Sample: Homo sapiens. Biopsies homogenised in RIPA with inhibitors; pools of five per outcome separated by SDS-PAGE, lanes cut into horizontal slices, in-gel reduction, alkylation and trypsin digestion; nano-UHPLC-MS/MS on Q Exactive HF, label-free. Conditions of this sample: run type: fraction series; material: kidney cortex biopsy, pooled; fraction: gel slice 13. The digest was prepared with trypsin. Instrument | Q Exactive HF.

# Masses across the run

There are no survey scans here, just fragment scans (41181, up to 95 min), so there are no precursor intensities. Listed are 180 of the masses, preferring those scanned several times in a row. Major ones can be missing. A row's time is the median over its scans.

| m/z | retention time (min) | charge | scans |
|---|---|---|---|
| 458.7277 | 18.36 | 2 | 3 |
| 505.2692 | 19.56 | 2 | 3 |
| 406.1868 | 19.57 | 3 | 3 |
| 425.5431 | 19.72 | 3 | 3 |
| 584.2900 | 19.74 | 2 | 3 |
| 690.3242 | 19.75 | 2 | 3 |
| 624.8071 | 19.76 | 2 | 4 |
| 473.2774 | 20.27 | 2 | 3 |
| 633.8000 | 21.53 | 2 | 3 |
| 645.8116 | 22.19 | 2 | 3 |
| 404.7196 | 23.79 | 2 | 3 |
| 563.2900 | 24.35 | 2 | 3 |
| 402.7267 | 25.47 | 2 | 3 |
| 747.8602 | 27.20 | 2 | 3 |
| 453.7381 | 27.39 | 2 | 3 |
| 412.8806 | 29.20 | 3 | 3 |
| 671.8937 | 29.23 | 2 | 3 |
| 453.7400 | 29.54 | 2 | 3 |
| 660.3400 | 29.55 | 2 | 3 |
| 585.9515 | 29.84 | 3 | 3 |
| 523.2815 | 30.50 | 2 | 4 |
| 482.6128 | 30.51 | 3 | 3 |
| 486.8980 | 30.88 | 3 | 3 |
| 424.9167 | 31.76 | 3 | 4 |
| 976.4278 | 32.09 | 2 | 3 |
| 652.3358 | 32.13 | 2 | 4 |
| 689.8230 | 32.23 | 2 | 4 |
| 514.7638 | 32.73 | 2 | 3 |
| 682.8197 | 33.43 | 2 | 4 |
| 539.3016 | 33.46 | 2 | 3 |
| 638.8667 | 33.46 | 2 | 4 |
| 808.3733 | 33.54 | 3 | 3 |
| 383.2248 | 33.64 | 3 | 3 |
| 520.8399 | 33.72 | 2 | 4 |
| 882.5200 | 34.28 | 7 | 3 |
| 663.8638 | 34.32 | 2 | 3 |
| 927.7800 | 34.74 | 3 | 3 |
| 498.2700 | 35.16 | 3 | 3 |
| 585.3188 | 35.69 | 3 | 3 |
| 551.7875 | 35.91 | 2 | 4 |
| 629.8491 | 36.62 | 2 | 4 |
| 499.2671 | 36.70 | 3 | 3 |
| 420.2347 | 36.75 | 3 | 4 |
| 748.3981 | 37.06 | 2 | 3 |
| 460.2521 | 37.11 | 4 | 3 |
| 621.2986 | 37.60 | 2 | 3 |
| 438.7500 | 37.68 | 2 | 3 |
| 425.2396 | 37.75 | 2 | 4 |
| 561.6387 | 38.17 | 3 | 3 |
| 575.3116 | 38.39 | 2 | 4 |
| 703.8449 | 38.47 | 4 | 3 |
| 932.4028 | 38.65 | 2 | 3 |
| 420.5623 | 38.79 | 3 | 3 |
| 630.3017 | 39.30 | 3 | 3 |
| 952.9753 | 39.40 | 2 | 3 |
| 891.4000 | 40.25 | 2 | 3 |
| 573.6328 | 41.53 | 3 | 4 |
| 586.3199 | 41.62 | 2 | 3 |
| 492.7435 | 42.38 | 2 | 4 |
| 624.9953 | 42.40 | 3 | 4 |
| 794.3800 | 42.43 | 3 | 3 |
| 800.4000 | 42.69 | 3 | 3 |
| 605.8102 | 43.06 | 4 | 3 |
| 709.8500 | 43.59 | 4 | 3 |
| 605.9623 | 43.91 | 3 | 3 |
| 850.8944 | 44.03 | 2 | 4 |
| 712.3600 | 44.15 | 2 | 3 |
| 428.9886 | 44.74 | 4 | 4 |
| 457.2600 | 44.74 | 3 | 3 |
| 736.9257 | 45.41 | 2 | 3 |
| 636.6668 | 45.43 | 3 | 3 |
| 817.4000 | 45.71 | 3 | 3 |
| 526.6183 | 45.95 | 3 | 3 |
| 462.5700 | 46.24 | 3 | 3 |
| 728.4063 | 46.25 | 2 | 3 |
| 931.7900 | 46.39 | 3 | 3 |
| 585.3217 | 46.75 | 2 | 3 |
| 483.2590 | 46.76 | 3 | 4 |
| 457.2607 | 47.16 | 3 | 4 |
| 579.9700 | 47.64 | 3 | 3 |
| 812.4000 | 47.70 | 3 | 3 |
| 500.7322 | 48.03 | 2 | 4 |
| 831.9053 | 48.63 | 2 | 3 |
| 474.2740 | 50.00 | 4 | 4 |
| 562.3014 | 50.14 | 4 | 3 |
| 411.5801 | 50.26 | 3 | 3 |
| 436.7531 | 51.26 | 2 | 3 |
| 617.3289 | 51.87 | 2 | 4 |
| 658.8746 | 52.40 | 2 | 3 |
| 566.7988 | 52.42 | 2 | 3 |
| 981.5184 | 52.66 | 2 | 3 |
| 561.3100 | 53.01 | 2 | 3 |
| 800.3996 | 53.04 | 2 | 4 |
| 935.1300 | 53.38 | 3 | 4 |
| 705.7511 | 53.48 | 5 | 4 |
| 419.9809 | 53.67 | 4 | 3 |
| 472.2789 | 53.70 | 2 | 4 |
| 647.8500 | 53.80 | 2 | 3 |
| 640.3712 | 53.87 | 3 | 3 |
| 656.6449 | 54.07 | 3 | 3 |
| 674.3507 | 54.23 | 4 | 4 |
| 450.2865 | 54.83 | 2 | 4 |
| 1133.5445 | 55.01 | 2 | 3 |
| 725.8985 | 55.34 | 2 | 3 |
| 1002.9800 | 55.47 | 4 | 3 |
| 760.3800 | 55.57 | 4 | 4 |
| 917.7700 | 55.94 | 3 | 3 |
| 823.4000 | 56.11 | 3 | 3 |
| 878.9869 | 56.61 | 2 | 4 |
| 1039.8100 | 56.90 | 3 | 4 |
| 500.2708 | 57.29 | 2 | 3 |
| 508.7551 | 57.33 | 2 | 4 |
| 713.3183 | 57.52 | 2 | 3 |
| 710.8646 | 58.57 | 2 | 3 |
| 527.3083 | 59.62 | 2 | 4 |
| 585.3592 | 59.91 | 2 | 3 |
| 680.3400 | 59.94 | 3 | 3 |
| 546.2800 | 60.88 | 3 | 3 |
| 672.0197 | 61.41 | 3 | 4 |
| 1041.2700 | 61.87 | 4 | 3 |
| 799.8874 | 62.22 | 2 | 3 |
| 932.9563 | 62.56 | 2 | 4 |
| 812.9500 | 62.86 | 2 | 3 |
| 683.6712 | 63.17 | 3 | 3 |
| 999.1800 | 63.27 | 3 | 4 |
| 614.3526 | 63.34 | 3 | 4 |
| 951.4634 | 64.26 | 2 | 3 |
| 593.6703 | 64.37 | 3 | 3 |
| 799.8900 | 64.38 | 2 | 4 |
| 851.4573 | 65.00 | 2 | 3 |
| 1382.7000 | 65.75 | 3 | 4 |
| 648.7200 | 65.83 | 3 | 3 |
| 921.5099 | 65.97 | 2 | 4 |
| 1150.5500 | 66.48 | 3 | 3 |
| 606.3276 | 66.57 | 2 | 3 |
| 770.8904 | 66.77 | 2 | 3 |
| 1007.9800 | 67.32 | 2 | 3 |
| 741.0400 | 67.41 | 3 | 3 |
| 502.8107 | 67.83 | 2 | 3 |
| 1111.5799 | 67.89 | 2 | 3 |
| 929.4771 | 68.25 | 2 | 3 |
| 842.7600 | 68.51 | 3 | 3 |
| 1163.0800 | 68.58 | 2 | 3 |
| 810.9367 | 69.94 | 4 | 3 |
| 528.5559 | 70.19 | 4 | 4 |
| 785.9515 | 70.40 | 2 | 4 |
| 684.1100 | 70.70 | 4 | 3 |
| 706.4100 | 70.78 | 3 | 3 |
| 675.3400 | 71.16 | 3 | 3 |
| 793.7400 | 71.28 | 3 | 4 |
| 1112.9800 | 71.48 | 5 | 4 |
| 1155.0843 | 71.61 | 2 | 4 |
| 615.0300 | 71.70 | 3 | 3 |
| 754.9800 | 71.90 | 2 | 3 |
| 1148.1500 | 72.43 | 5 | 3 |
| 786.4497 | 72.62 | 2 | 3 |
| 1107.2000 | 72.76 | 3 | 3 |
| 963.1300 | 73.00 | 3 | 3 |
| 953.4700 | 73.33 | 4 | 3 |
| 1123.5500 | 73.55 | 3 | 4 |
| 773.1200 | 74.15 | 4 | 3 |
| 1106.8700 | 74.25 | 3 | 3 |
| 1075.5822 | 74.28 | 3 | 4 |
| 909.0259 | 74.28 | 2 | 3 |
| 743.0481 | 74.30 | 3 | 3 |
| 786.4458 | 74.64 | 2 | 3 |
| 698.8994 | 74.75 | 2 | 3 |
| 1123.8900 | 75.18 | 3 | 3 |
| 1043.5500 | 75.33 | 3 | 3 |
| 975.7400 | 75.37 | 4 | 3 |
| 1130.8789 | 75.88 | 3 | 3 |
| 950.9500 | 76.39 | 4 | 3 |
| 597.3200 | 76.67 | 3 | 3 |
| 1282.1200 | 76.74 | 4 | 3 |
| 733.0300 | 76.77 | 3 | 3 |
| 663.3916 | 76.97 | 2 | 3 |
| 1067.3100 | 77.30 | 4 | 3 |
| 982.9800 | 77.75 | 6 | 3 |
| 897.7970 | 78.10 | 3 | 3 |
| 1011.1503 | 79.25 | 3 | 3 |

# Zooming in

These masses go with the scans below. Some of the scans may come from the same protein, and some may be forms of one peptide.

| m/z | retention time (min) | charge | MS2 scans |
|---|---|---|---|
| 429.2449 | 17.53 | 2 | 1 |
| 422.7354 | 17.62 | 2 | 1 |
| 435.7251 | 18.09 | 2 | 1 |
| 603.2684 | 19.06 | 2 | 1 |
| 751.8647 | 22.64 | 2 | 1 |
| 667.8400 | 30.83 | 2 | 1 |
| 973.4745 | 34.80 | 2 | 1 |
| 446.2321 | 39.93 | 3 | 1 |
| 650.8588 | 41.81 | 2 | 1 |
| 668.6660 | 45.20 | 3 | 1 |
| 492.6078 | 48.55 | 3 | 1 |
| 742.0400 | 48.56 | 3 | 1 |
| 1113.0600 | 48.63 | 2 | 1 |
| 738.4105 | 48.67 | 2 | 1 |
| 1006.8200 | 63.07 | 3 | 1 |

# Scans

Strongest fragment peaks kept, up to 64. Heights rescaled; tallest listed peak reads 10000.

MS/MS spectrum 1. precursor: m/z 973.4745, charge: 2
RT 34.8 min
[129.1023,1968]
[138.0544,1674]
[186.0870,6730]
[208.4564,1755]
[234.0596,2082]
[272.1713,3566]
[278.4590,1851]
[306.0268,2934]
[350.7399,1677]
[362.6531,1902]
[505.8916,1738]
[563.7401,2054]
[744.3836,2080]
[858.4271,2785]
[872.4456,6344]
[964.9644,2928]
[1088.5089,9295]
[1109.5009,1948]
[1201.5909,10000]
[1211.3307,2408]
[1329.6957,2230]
Peaks accounted for: 1201.5909 y10, 1088.5089 y9, 186.0870 b2, 872.4456 y7, 272.1713 y2, 964.9644 precursor-NH3++, 858.4271 b8, 1329.6957 y11, 744.3836 y6
Likeliest peptide: NASNTEKLTDQVMQNPR 90%

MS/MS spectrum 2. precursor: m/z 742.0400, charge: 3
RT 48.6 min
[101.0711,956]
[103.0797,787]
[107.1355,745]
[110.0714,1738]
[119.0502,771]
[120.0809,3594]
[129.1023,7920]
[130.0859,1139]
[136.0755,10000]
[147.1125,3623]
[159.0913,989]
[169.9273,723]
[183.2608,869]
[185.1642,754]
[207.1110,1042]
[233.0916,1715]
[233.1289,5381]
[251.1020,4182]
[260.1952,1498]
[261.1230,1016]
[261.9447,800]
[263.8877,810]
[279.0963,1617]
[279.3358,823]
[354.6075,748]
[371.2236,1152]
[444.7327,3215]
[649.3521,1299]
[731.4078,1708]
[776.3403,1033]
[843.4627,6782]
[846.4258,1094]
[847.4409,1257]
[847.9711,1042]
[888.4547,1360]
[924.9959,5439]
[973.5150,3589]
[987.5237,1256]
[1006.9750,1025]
Peaks accounted for: 136.0755 imm Y, 129.1023 y1-H2O, 843.4627 y14++, 924.9959 y15++, 233.1289 internal-PY-CO, 251.1020 a2, 147.1125 y1, 973.5150 y16++, 731.4078 y6, 279.0963 b2, 260.1952 y2, 649.3521 y16+++, 371.2236 y3-NH3, 130.0859 y1-NH3, 846.4258 y7, 261.1230 internal-PY, 101.0711 imm Q
Likeliest peptide: YDPYTQRIEVLDNTQQLK 90%

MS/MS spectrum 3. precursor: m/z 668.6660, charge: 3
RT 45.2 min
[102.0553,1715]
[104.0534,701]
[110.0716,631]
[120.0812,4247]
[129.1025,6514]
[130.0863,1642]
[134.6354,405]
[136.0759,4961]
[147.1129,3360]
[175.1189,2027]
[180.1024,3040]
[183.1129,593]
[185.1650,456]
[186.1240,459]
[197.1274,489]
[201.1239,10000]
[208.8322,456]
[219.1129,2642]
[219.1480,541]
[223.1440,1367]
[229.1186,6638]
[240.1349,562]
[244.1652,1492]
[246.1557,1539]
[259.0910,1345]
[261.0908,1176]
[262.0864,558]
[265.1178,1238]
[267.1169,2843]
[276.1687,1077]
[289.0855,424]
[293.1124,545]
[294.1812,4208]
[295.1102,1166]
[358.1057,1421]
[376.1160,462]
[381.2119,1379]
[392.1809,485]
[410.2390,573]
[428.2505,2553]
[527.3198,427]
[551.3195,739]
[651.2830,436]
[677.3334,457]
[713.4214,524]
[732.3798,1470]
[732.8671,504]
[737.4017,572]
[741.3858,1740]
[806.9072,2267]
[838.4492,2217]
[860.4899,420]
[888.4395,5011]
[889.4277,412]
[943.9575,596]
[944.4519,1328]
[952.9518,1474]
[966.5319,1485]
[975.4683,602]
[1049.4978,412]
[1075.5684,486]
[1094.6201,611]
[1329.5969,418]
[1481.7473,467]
Peaks accounted for: 201.1239 a2, 229.1186 b2, 129.1025 y1-H2O, 888.4395 y14++, 136.0759 imm Y, 120.0812 imm F, 294.1812 y2, 147.1129 y1, 267.1169 internal-YM-CO, 806.9072 y13++, 838.4492 y7, 741.3858 y12++, 102.0553 imm E, 130.0863 y1-NH3, 966.5319 y8, 952.9518 y15++, 732.3798 y12-H2O++, 259.0910 internal-EE, 944.4519 y15-NH3++, 265.1178 internal-EY-CO, 261.0908 internal-ME, 295.1102 internal-YM, 276.1687 y2-H2O, 551.3195 y5, 104.0534 imm M, 1094.6201 y9, 943.9575 y15-H2O++, 737.4017 y6, 293.1124 internal-EY, 732.8671 y12-NH3++, 197.1274 y3++, 392.1809 b3, 1481.7473 y12
Likeliest peptide: VEYMEEEKKTWGTVFK 99%
Likely co-fragmented peptide: IM[+15.9949]NTFSVVPSPK (2+, m/z 668.35): 244.1652 y2, 428.2505 y4, 527.3198 y5, 713.4214 y7, 860.4899 y8

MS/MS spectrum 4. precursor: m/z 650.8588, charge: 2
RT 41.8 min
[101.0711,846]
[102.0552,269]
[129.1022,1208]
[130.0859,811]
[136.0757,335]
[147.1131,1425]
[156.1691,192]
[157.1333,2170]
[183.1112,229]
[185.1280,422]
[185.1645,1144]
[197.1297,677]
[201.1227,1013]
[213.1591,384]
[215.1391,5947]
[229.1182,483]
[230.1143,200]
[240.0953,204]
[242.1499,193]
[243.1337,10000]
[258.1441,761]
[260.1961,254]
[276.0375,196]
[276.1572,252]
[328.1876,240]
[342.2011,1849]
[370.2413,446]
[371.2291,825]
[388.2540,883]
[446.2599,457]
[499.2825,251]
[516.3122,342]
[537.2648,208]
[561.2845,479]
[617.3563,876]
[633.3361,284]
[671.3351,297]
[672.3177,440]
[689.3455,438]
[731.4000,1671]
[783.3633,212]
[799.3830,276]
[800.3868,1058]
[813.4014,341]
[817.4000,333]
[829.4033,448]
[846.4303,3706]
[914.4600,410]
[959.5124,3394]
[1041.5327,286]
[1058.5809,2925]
Against scan 2, the neutral mass is about 923.40 Da lighter. Recurring here: scan 2's y1, y2, y6 and y7.
Peaks accounted for: 243.1337 b2, 215.1391 a2, 846.4303 y7, 959.5124 y8, 1058.5809 y9, 342.2011 b3, 731.4000 y6, 147.1131 y1, 129.1022 y1-H2O, 185.1645 internal-VL-CO, 201.1227 internal-EV-CO, 388.2540 y3, 617.3563 y5, 101.0711 imm Q, 371.2291 y3-NH3, 130.0859 y1-NH3, 229.1182 internal-EV, 829.4033 y7-NH3, 370.2413 y3-H2O, 213.1591 internal-VL, 516.3122 y4, 102.0552 imm E, 260.1961 y2, 499.2825 y4-NH3, 328.1876 internal-VLD, 230.1143 internal-TQ, 242.1499 internal-QL
Likeliest peptide: IEVLDNTQQLK 99%

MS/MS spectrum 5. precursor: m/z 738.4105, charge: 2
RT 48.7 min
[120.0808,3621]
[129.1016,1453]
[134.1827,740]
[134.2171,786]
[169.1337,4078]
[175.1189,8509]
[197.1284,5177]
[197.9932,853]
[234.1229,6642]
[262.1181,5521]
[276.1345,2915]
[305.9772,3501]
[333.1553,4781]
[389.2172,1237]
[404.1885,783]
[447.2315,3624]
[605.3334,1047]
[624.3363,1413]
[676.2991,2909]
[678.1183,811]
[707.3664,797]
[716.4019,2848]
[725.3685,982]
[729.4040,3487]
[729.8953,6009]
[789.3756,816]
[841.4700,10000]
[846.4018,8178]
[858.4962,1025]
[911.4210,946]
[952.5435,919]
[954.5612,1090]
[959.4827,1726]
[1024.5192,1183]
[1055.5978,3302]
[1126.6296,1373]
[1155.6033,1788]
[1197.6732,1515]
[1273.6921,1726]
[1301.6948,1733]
Peaks accounted for: 841.4700 y7-NH3, 175.1189 y1, 234.1229 a2, 729.8953 precursor-NH3++, 262.1181 b2, 333.1553 b3, 120.0808 imm F, 729.4040 precursor-H2O++, 1055.5978 y9-NH3, 1301.6948 b12, 1197.6732 y11-NH3, 1126.6296 y10-NH3, 954.5612 y8-NH3, 605.3334 y5, 858.4962 y7, 404.1885 b4
Likeliest peptide: NFAATIPRPFSVR 99%

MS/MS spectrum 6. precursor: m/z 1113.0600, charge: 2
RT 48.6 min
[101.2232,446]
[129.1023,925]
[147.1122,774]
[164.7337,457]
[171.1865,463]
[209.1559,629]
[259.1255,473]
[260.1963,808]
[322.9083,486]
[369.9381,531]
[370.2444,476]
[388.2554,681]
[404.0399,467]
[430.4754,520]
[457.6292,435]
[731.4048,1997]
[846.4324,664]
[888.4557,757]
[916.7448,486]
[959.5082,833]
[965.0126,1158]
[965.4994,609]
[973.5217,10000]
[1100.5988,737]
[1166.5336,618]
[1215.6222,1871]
Peaks accounted for: 973.5217 y16++, 731.4048 y6, 965.0126 y16-NH3++, 129.1023 y1-H2O, 959.5082 y8, 260.1963 y2, 147.1122 y1, 388.2554 y3, 846.4324 y7, 1166.5336 b9, 370.2444 y3-H2O
Likeliest peptide: YDPYTQRIEVLDNTQQLK via the M+1 peak 90%

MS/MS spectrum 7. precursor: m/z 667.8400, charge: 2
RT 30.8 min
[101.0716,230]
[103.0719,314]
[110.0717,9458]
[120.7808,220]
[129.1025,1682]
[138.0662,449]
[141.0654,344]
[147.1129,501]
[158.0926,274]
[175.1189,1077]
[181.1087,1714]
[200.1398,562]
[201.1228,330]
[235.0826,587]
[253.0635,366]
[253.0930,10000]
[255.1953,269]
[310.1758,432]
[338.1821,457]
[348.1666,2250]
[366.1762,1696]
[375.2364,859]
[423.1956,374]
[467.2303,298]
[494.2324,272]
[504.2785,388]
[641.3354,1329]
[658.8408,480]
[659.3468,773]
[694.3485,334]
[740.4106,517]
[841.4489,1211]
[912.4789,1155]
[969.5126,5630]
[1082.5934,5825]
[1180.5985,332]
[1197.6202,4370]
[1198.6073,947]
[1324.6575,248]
Peaks accounted for: 253.0930 b2, 110.0717 imm H, 1082.5934 y10, 969.5126 y9, 1197.6202 y11, 348.1666 b3-H2O, 366.1762 b3, 641.3354 y5, 841.4489 y7, 912.4789 y8, 175.1189 y1, 375.2364 y3, 659.3468 precursor-H2O++ isotope, 235.0826 b2-H2O, 740.4106 y6, 658.8408 precursor-H2O++, 338.1821 a3, 504.2785 y4, 423.1956 b4, 694.3485 b7, 1180.5985 y11-NH3, 201.1228 internal-TV, 158.0926 y1-NH3, 494.2324 b5
Likeliest peptide: HDIGATVHELSR 90%

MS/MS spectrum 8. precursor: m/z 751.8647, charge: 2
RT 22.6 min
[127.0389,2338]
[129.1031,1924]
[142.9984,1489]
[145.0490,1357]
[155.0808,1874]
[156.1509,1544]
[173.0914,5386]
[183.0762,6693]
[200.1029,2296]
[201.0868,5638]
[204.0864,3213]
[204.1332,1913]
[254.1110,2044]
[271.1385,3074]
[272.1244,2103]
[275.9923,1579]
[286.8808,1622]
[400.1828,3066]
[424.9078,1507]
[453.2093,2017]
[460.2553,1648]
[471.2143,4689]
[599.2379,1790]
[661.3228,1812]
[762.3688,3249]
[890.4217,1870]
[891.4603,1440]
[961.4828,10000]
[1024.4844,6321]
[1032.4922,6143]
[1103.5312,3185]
Peaks accounted for: 961.4828 y10, 183.0762 b2-H2O, 1032.4922 y11, 201.0868 b2, 173.0914 a2, 471.2143 b5, 762.3688 y8, 1103.5312 y12, 271.1385 internal-AAQ, 400.1828 b4, 200.1029 internal-AQ, 272.1244 b3, 254.1110 b3-H2O, 453.2093 b5-H2O, 129.1031 y1-H2O, 204.1332 y2, 890.4217 y9, 661.3228 y7, 460.2553 y5
Likeliest peptide: [+42.0106]-SAAQAAAQTNSNAAGK 85%

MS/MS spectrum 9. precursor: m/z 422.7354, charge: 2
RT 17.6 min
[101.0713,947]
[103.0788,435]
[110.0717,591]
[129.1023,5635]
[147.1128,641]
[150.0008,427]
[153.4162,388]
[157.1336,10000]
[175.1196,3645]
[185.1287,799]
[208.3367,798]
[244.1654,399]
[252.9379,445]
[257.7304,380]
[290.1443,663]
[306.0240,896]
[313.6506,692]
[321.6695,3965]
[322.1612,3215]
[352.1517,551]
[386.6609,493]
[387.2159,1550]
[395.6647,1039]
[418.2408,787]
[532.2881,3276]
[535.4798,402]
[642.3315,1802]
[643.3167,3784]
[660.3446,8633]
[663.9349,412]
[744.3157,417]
Peaks accounted for: 157.1336 a2, 660.3446 y5, 321.6695 y5-H2O++, 643.3167 y5-NH3, 175.1196 y1, 532.2881 y4, 322.1612 y5-NH3++, 642.3315 y5-H2O, 387.2159 y6++, 101.0713 imm Q, 185.1287 b2, 418.2408 y3, 290.1443 y2
Likeliest peptide: AIQNKDR 99%

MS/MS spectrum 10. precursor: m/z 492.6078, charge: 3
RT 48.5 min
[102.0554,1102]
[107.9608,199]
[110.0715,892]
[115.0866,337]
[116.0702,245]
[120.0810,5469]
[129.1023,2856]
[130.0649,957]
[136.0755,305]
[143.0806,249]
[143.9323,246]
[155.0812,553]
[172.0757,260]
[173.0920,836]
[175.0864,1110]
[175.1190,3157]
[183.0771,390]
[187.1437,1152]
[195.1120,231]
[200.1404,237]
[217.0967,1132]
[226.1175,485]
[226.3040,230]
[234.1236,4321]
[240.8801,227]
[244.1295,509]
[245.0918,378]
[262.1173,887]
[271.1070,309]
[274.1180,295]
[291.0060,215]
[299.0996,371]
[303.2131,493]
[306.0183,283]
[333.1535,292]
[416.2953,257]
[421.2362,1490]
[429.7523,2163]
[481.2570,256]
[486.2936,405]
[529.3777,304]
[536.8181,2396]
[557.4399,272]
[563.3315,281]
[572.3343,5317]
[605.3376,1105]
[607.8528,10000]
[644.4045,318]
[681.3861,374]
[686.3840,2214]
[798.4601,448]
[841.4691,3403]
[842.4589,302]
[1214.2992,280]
The same neutral mass as scan 5, at another charge and at about the same time. Recurring here: that scan's b2, b3, y1 and y5.
Peaks accounted for: 607.8528 y11++, 120.0810 imm F, 572.3343 y10++, 234.1236 a2, 841.4691 y7-NH3, 175.1190 y1, 536.8181 y9++, 429.7523 y7++, 421.2362 y7-NH3++, 605.3376 y5, 262.1173 b2, 173.0920 internal-AT, 155.0812 internal-AT-H2O, 244.1295 internal-AAT, 226.1175 internal-AAT-H2O, 486.2936 y8++, 245.0918 b2-NH3, 681.3861 y12++, 115.0866 internal-AA-CO, 333.1535 b3, 563.3315 y10-H2O++, 143.0806 internal-AA
Likeliest peptide: NFAATIPRPFSVR 99%

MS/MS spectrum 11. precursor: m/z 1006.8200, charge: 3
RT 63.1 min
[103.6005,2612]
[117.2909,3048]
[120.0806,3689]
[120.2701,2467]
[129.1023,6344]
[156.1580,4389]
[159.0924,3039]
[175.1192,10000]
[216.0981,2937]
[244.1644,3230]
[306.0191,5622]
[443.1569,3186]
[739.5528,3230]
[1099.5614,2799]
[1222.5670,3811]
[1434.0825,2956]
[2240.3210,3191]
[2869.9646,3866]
Peaks accounted for: no ion series assigned
Likeliest peptide: no reliable match

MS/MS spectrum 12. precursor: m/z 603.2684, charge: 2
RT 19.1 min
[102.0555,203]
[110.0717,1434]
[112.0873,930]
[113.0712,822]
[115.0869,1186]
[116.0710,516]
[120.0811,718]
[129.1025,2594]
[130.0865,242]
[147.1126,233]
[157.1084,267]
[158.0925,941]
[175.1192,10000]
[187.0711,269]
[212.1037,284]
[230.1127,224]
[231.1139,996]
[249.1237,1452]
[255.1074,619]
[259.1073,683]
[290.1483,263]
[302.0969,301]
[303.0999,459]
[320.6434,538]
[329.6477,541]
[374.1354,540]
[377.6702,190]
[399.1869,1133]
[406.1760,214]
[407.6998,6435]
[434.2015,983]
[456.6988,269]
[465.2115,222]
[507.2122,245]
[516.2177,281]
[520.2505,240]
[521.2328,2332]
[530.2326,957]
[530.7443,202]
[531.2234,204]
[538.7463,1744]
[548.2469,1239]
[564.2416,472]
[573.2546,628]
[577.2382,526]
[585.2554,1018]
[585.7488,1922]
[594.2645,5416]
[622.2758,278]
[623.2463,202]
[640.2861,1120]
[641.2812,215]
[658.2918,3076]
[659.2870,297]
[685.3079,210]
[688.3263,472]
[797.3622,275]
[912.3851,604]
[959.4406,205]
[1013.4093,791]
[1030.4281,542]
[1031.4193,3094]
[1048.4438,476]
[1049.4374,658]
Peaks accounted for: 175.1192 y1, 407.6998 y7++, 594.2645 precursor-H2O++, 1031.4193 b9, 658.2918 y6, 521.2328 y5, 538.7463 y9++, 249.1237 a2, 110.0717 imm H, 548.2469 b4, 399.1869 y7-NH3++, 640.2861 y6-H2O, 434.2015 y4, 530.2326 b4-H2O, 158.0925 y1-NH3, 112.0873 imm R-NH3, 1013.4093 b9-H2O, 120.0811 imm F, 259.1073 b2-H2O, 912.3851 y8-NH3, 329.6477 y6++, 374.1354 b3-H2O, 320.6434 y6-H2O++, 516.2177 b9++, 797.3622 y7-NH3, 456.6988 y8-NH3++, 157.1084 y1-H2O, 290.1483 y2, 507.2122 b9-H2O++, 520.2505 a4, 465.2115 y8++, 406.1760 b7-H2O++, 685.3079 b5, 531.2234 b4-NH3, 102.0555 a1, 377.6702 b6-H2O++
Likeliest peptide: EFDRHSGSDR 99%

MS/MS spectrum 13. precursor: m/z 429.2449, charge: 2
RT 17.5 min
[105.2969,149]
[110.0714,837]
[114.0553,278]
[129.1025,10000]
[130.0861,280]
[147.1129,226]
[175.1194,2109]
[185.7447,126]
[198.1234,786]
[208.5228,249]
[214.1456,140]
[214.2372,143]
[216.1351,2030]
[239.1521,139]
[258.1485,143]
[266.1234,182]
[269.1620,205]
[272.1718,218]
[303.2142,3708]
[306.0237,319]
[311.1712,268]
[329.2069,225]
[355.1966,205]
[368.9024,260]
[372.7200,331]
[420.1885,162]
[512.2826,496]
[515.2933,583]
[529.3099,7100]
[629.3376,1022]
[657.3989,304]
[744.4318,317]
Peaks accounted for: 529.3099 y4, 303.2142 y2, 175.1194 y1, 216.1351 internal-SK, 198.1234 internal-SK-H2O, 512.2826 y4-NH3, 372.7200 y6++, 744.4318 y6, 657.3989 y5, 114.0553 b1, 311.1712 b3-H2O, 329.2069 y5++, 355.1966 internal-KPE
Likeliest peptide: [+42.0106]-ASKPEKR 99%

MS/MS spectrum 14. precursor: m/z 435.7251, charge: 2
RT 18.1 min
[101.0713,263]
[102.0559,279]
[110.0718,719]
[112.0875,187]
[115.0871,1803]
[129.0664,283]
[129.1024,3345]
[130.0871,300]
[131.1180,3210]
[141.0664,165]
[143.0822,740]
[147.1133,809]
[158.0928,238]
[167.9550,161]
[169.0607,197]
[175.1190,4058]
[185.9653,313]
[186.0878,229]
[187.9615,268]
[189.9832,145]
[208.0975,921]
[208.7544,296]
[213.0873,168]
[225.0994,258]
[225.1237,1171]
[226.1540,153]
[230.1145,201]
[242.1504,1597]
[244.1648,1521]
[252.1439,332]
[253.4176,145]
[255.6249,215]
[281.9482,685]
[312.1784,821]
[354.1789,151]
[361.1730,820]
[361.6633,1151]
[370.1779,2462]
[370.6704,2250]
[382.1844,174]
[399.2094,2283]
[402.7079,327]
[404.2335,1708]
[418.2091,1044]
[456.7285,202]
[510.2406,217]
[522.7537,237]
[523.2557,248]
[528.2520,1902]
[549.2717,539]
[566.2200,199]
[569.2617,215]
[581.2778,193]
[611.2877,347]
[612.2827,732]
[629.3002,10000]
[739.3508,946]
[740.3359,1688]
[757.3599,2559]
Peaks accounted for: 629.3002 y5, 175.1190 y1, 757.3599 y6, 370.1779 y6-H2O++, 399.2094 y3, 370.6704 y6-NH3++, 528.2520 y4, 740.3359 y6-NH3, 242.1504 b2, 225.1237 b2-NH3, 739.3508 y6-H2O, 312.1784 y2, 110.0718 imm H, 611.2877 y5-H2O, 102.0559 imm E, 101.0713 imm Q, 225.0994 internal-SH, 158.0928 y1-NH3, 510.2406 y4-H2O, 255.6249 y4-H2O++, 230.1145 internal-QT, 112.0875 imm R-NH3, 382.1844 y3-NH3
Likeliest peptide: IQTESHR 99%

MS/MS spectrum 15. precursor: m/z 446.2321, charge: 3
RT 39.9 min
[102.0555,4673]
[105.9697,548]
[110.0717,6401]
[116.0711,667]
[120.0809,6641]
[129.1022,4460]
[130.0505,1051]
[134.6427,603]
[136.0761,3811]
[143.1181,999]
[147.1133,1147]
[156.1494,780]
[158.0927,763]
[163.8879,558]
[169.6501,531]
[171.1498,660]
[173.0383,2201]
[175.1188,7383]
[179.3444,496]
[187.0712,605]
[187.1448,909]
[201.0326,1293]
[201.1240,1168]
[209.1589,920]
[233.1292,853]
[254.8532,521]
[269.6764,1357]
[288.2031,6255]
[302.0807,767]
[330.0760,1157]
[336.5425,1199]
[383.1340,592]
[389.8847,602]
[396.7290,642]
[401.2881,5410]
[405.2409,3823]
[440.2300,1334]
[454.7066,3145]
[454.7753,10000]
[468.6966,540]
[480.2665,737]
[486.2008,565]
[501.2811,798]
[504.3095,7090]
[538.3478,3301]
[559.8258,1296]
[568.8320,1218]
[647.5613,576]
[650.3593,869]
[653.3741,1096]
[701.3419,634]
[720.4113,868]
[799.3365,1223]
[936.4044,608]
Peaks accounted for: 454.7753 y7++, 175.1188 y1, 504.3095 y8++, 110.0717 imm H, 288.2031 y2, 401.2881 y3, 102.0555 imm E, 405.2409 y6++, 538.3478 y4, 173.0383 a2, 269.6764 y4++, 440.2300 precursor-H2O+++, 559.8258 y9-H2O++, 201.0326 b2, 799.3365 b7, 568.8320 y9++, 336.5425 y8+++, 330.0760 b3, 653.3741 y5, 302.0807 a3, 158.0927 y1-NH3, 396.7290 y6-NH3++, 936.4044 b8, 187.0712 internal-GE
Likeliest peptide: C[+39.9949]GEVVRDHIIR 75%

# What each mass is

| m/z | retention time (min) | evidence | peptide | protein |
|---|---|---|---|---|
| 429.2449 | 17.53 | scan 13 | [+42.0106]-ASKPEKR | FBLIM1 |
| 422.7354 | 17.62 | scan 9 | AIQNKDR | SERBP1 |
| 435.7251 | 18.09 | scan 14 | IQTESHR | LEMD2 |
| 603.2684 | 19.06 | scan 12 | EFDRHSGSDR | SERBP1 |
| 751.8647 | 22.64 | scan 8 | [+42.0106]-SAAQAAAQTNSNAAGK | SERBP1 |
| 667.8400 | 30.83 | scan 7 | HDIGATVHELSR | PAH |
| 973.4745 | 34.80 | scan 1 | NASNTEKLTDQVMQNPR | NAP1L4 |
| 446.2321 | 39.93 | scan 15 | C[+39.9949]GEVVRDHIIR (uncertain) | FBLIM1, if the peptide is right |
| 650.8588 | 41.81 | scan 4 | IEVLDNTQQLK | PAH |
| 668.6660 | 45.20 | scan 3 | VEYMEEEKKTWGTVFK | PAH |
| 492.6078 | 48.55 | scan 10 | NFAATIPRPFSVR | PAH |
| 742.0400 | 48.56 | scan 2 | YDPYTQRIEVLDNTQQLK | PAH |
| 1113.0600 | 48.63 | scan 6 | YDPYTQRIEVLDNTQQLK via the M+1 peak | PAH |
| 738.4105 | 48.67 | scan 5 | NFAATIPRPFSVR | PAH |
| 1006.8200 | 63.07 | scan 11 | no label | - |

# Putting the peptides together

- Scans 2, 3, 4, 5, 6, 7 and 10: 5 peptides of Phenylalanine-4-hydroxylase (PAH, P00439). These scans cover residues 100-111, 177-192 and 401-431 of its 452 residues.
- Scans 8, 9 and 12: 3 peptides of SERPINE1 mRNA-binding protein 1 (SERBP1, Q8NC51). These scans cover residues 53-68, 192-201 and 295-301 of its 408 residues.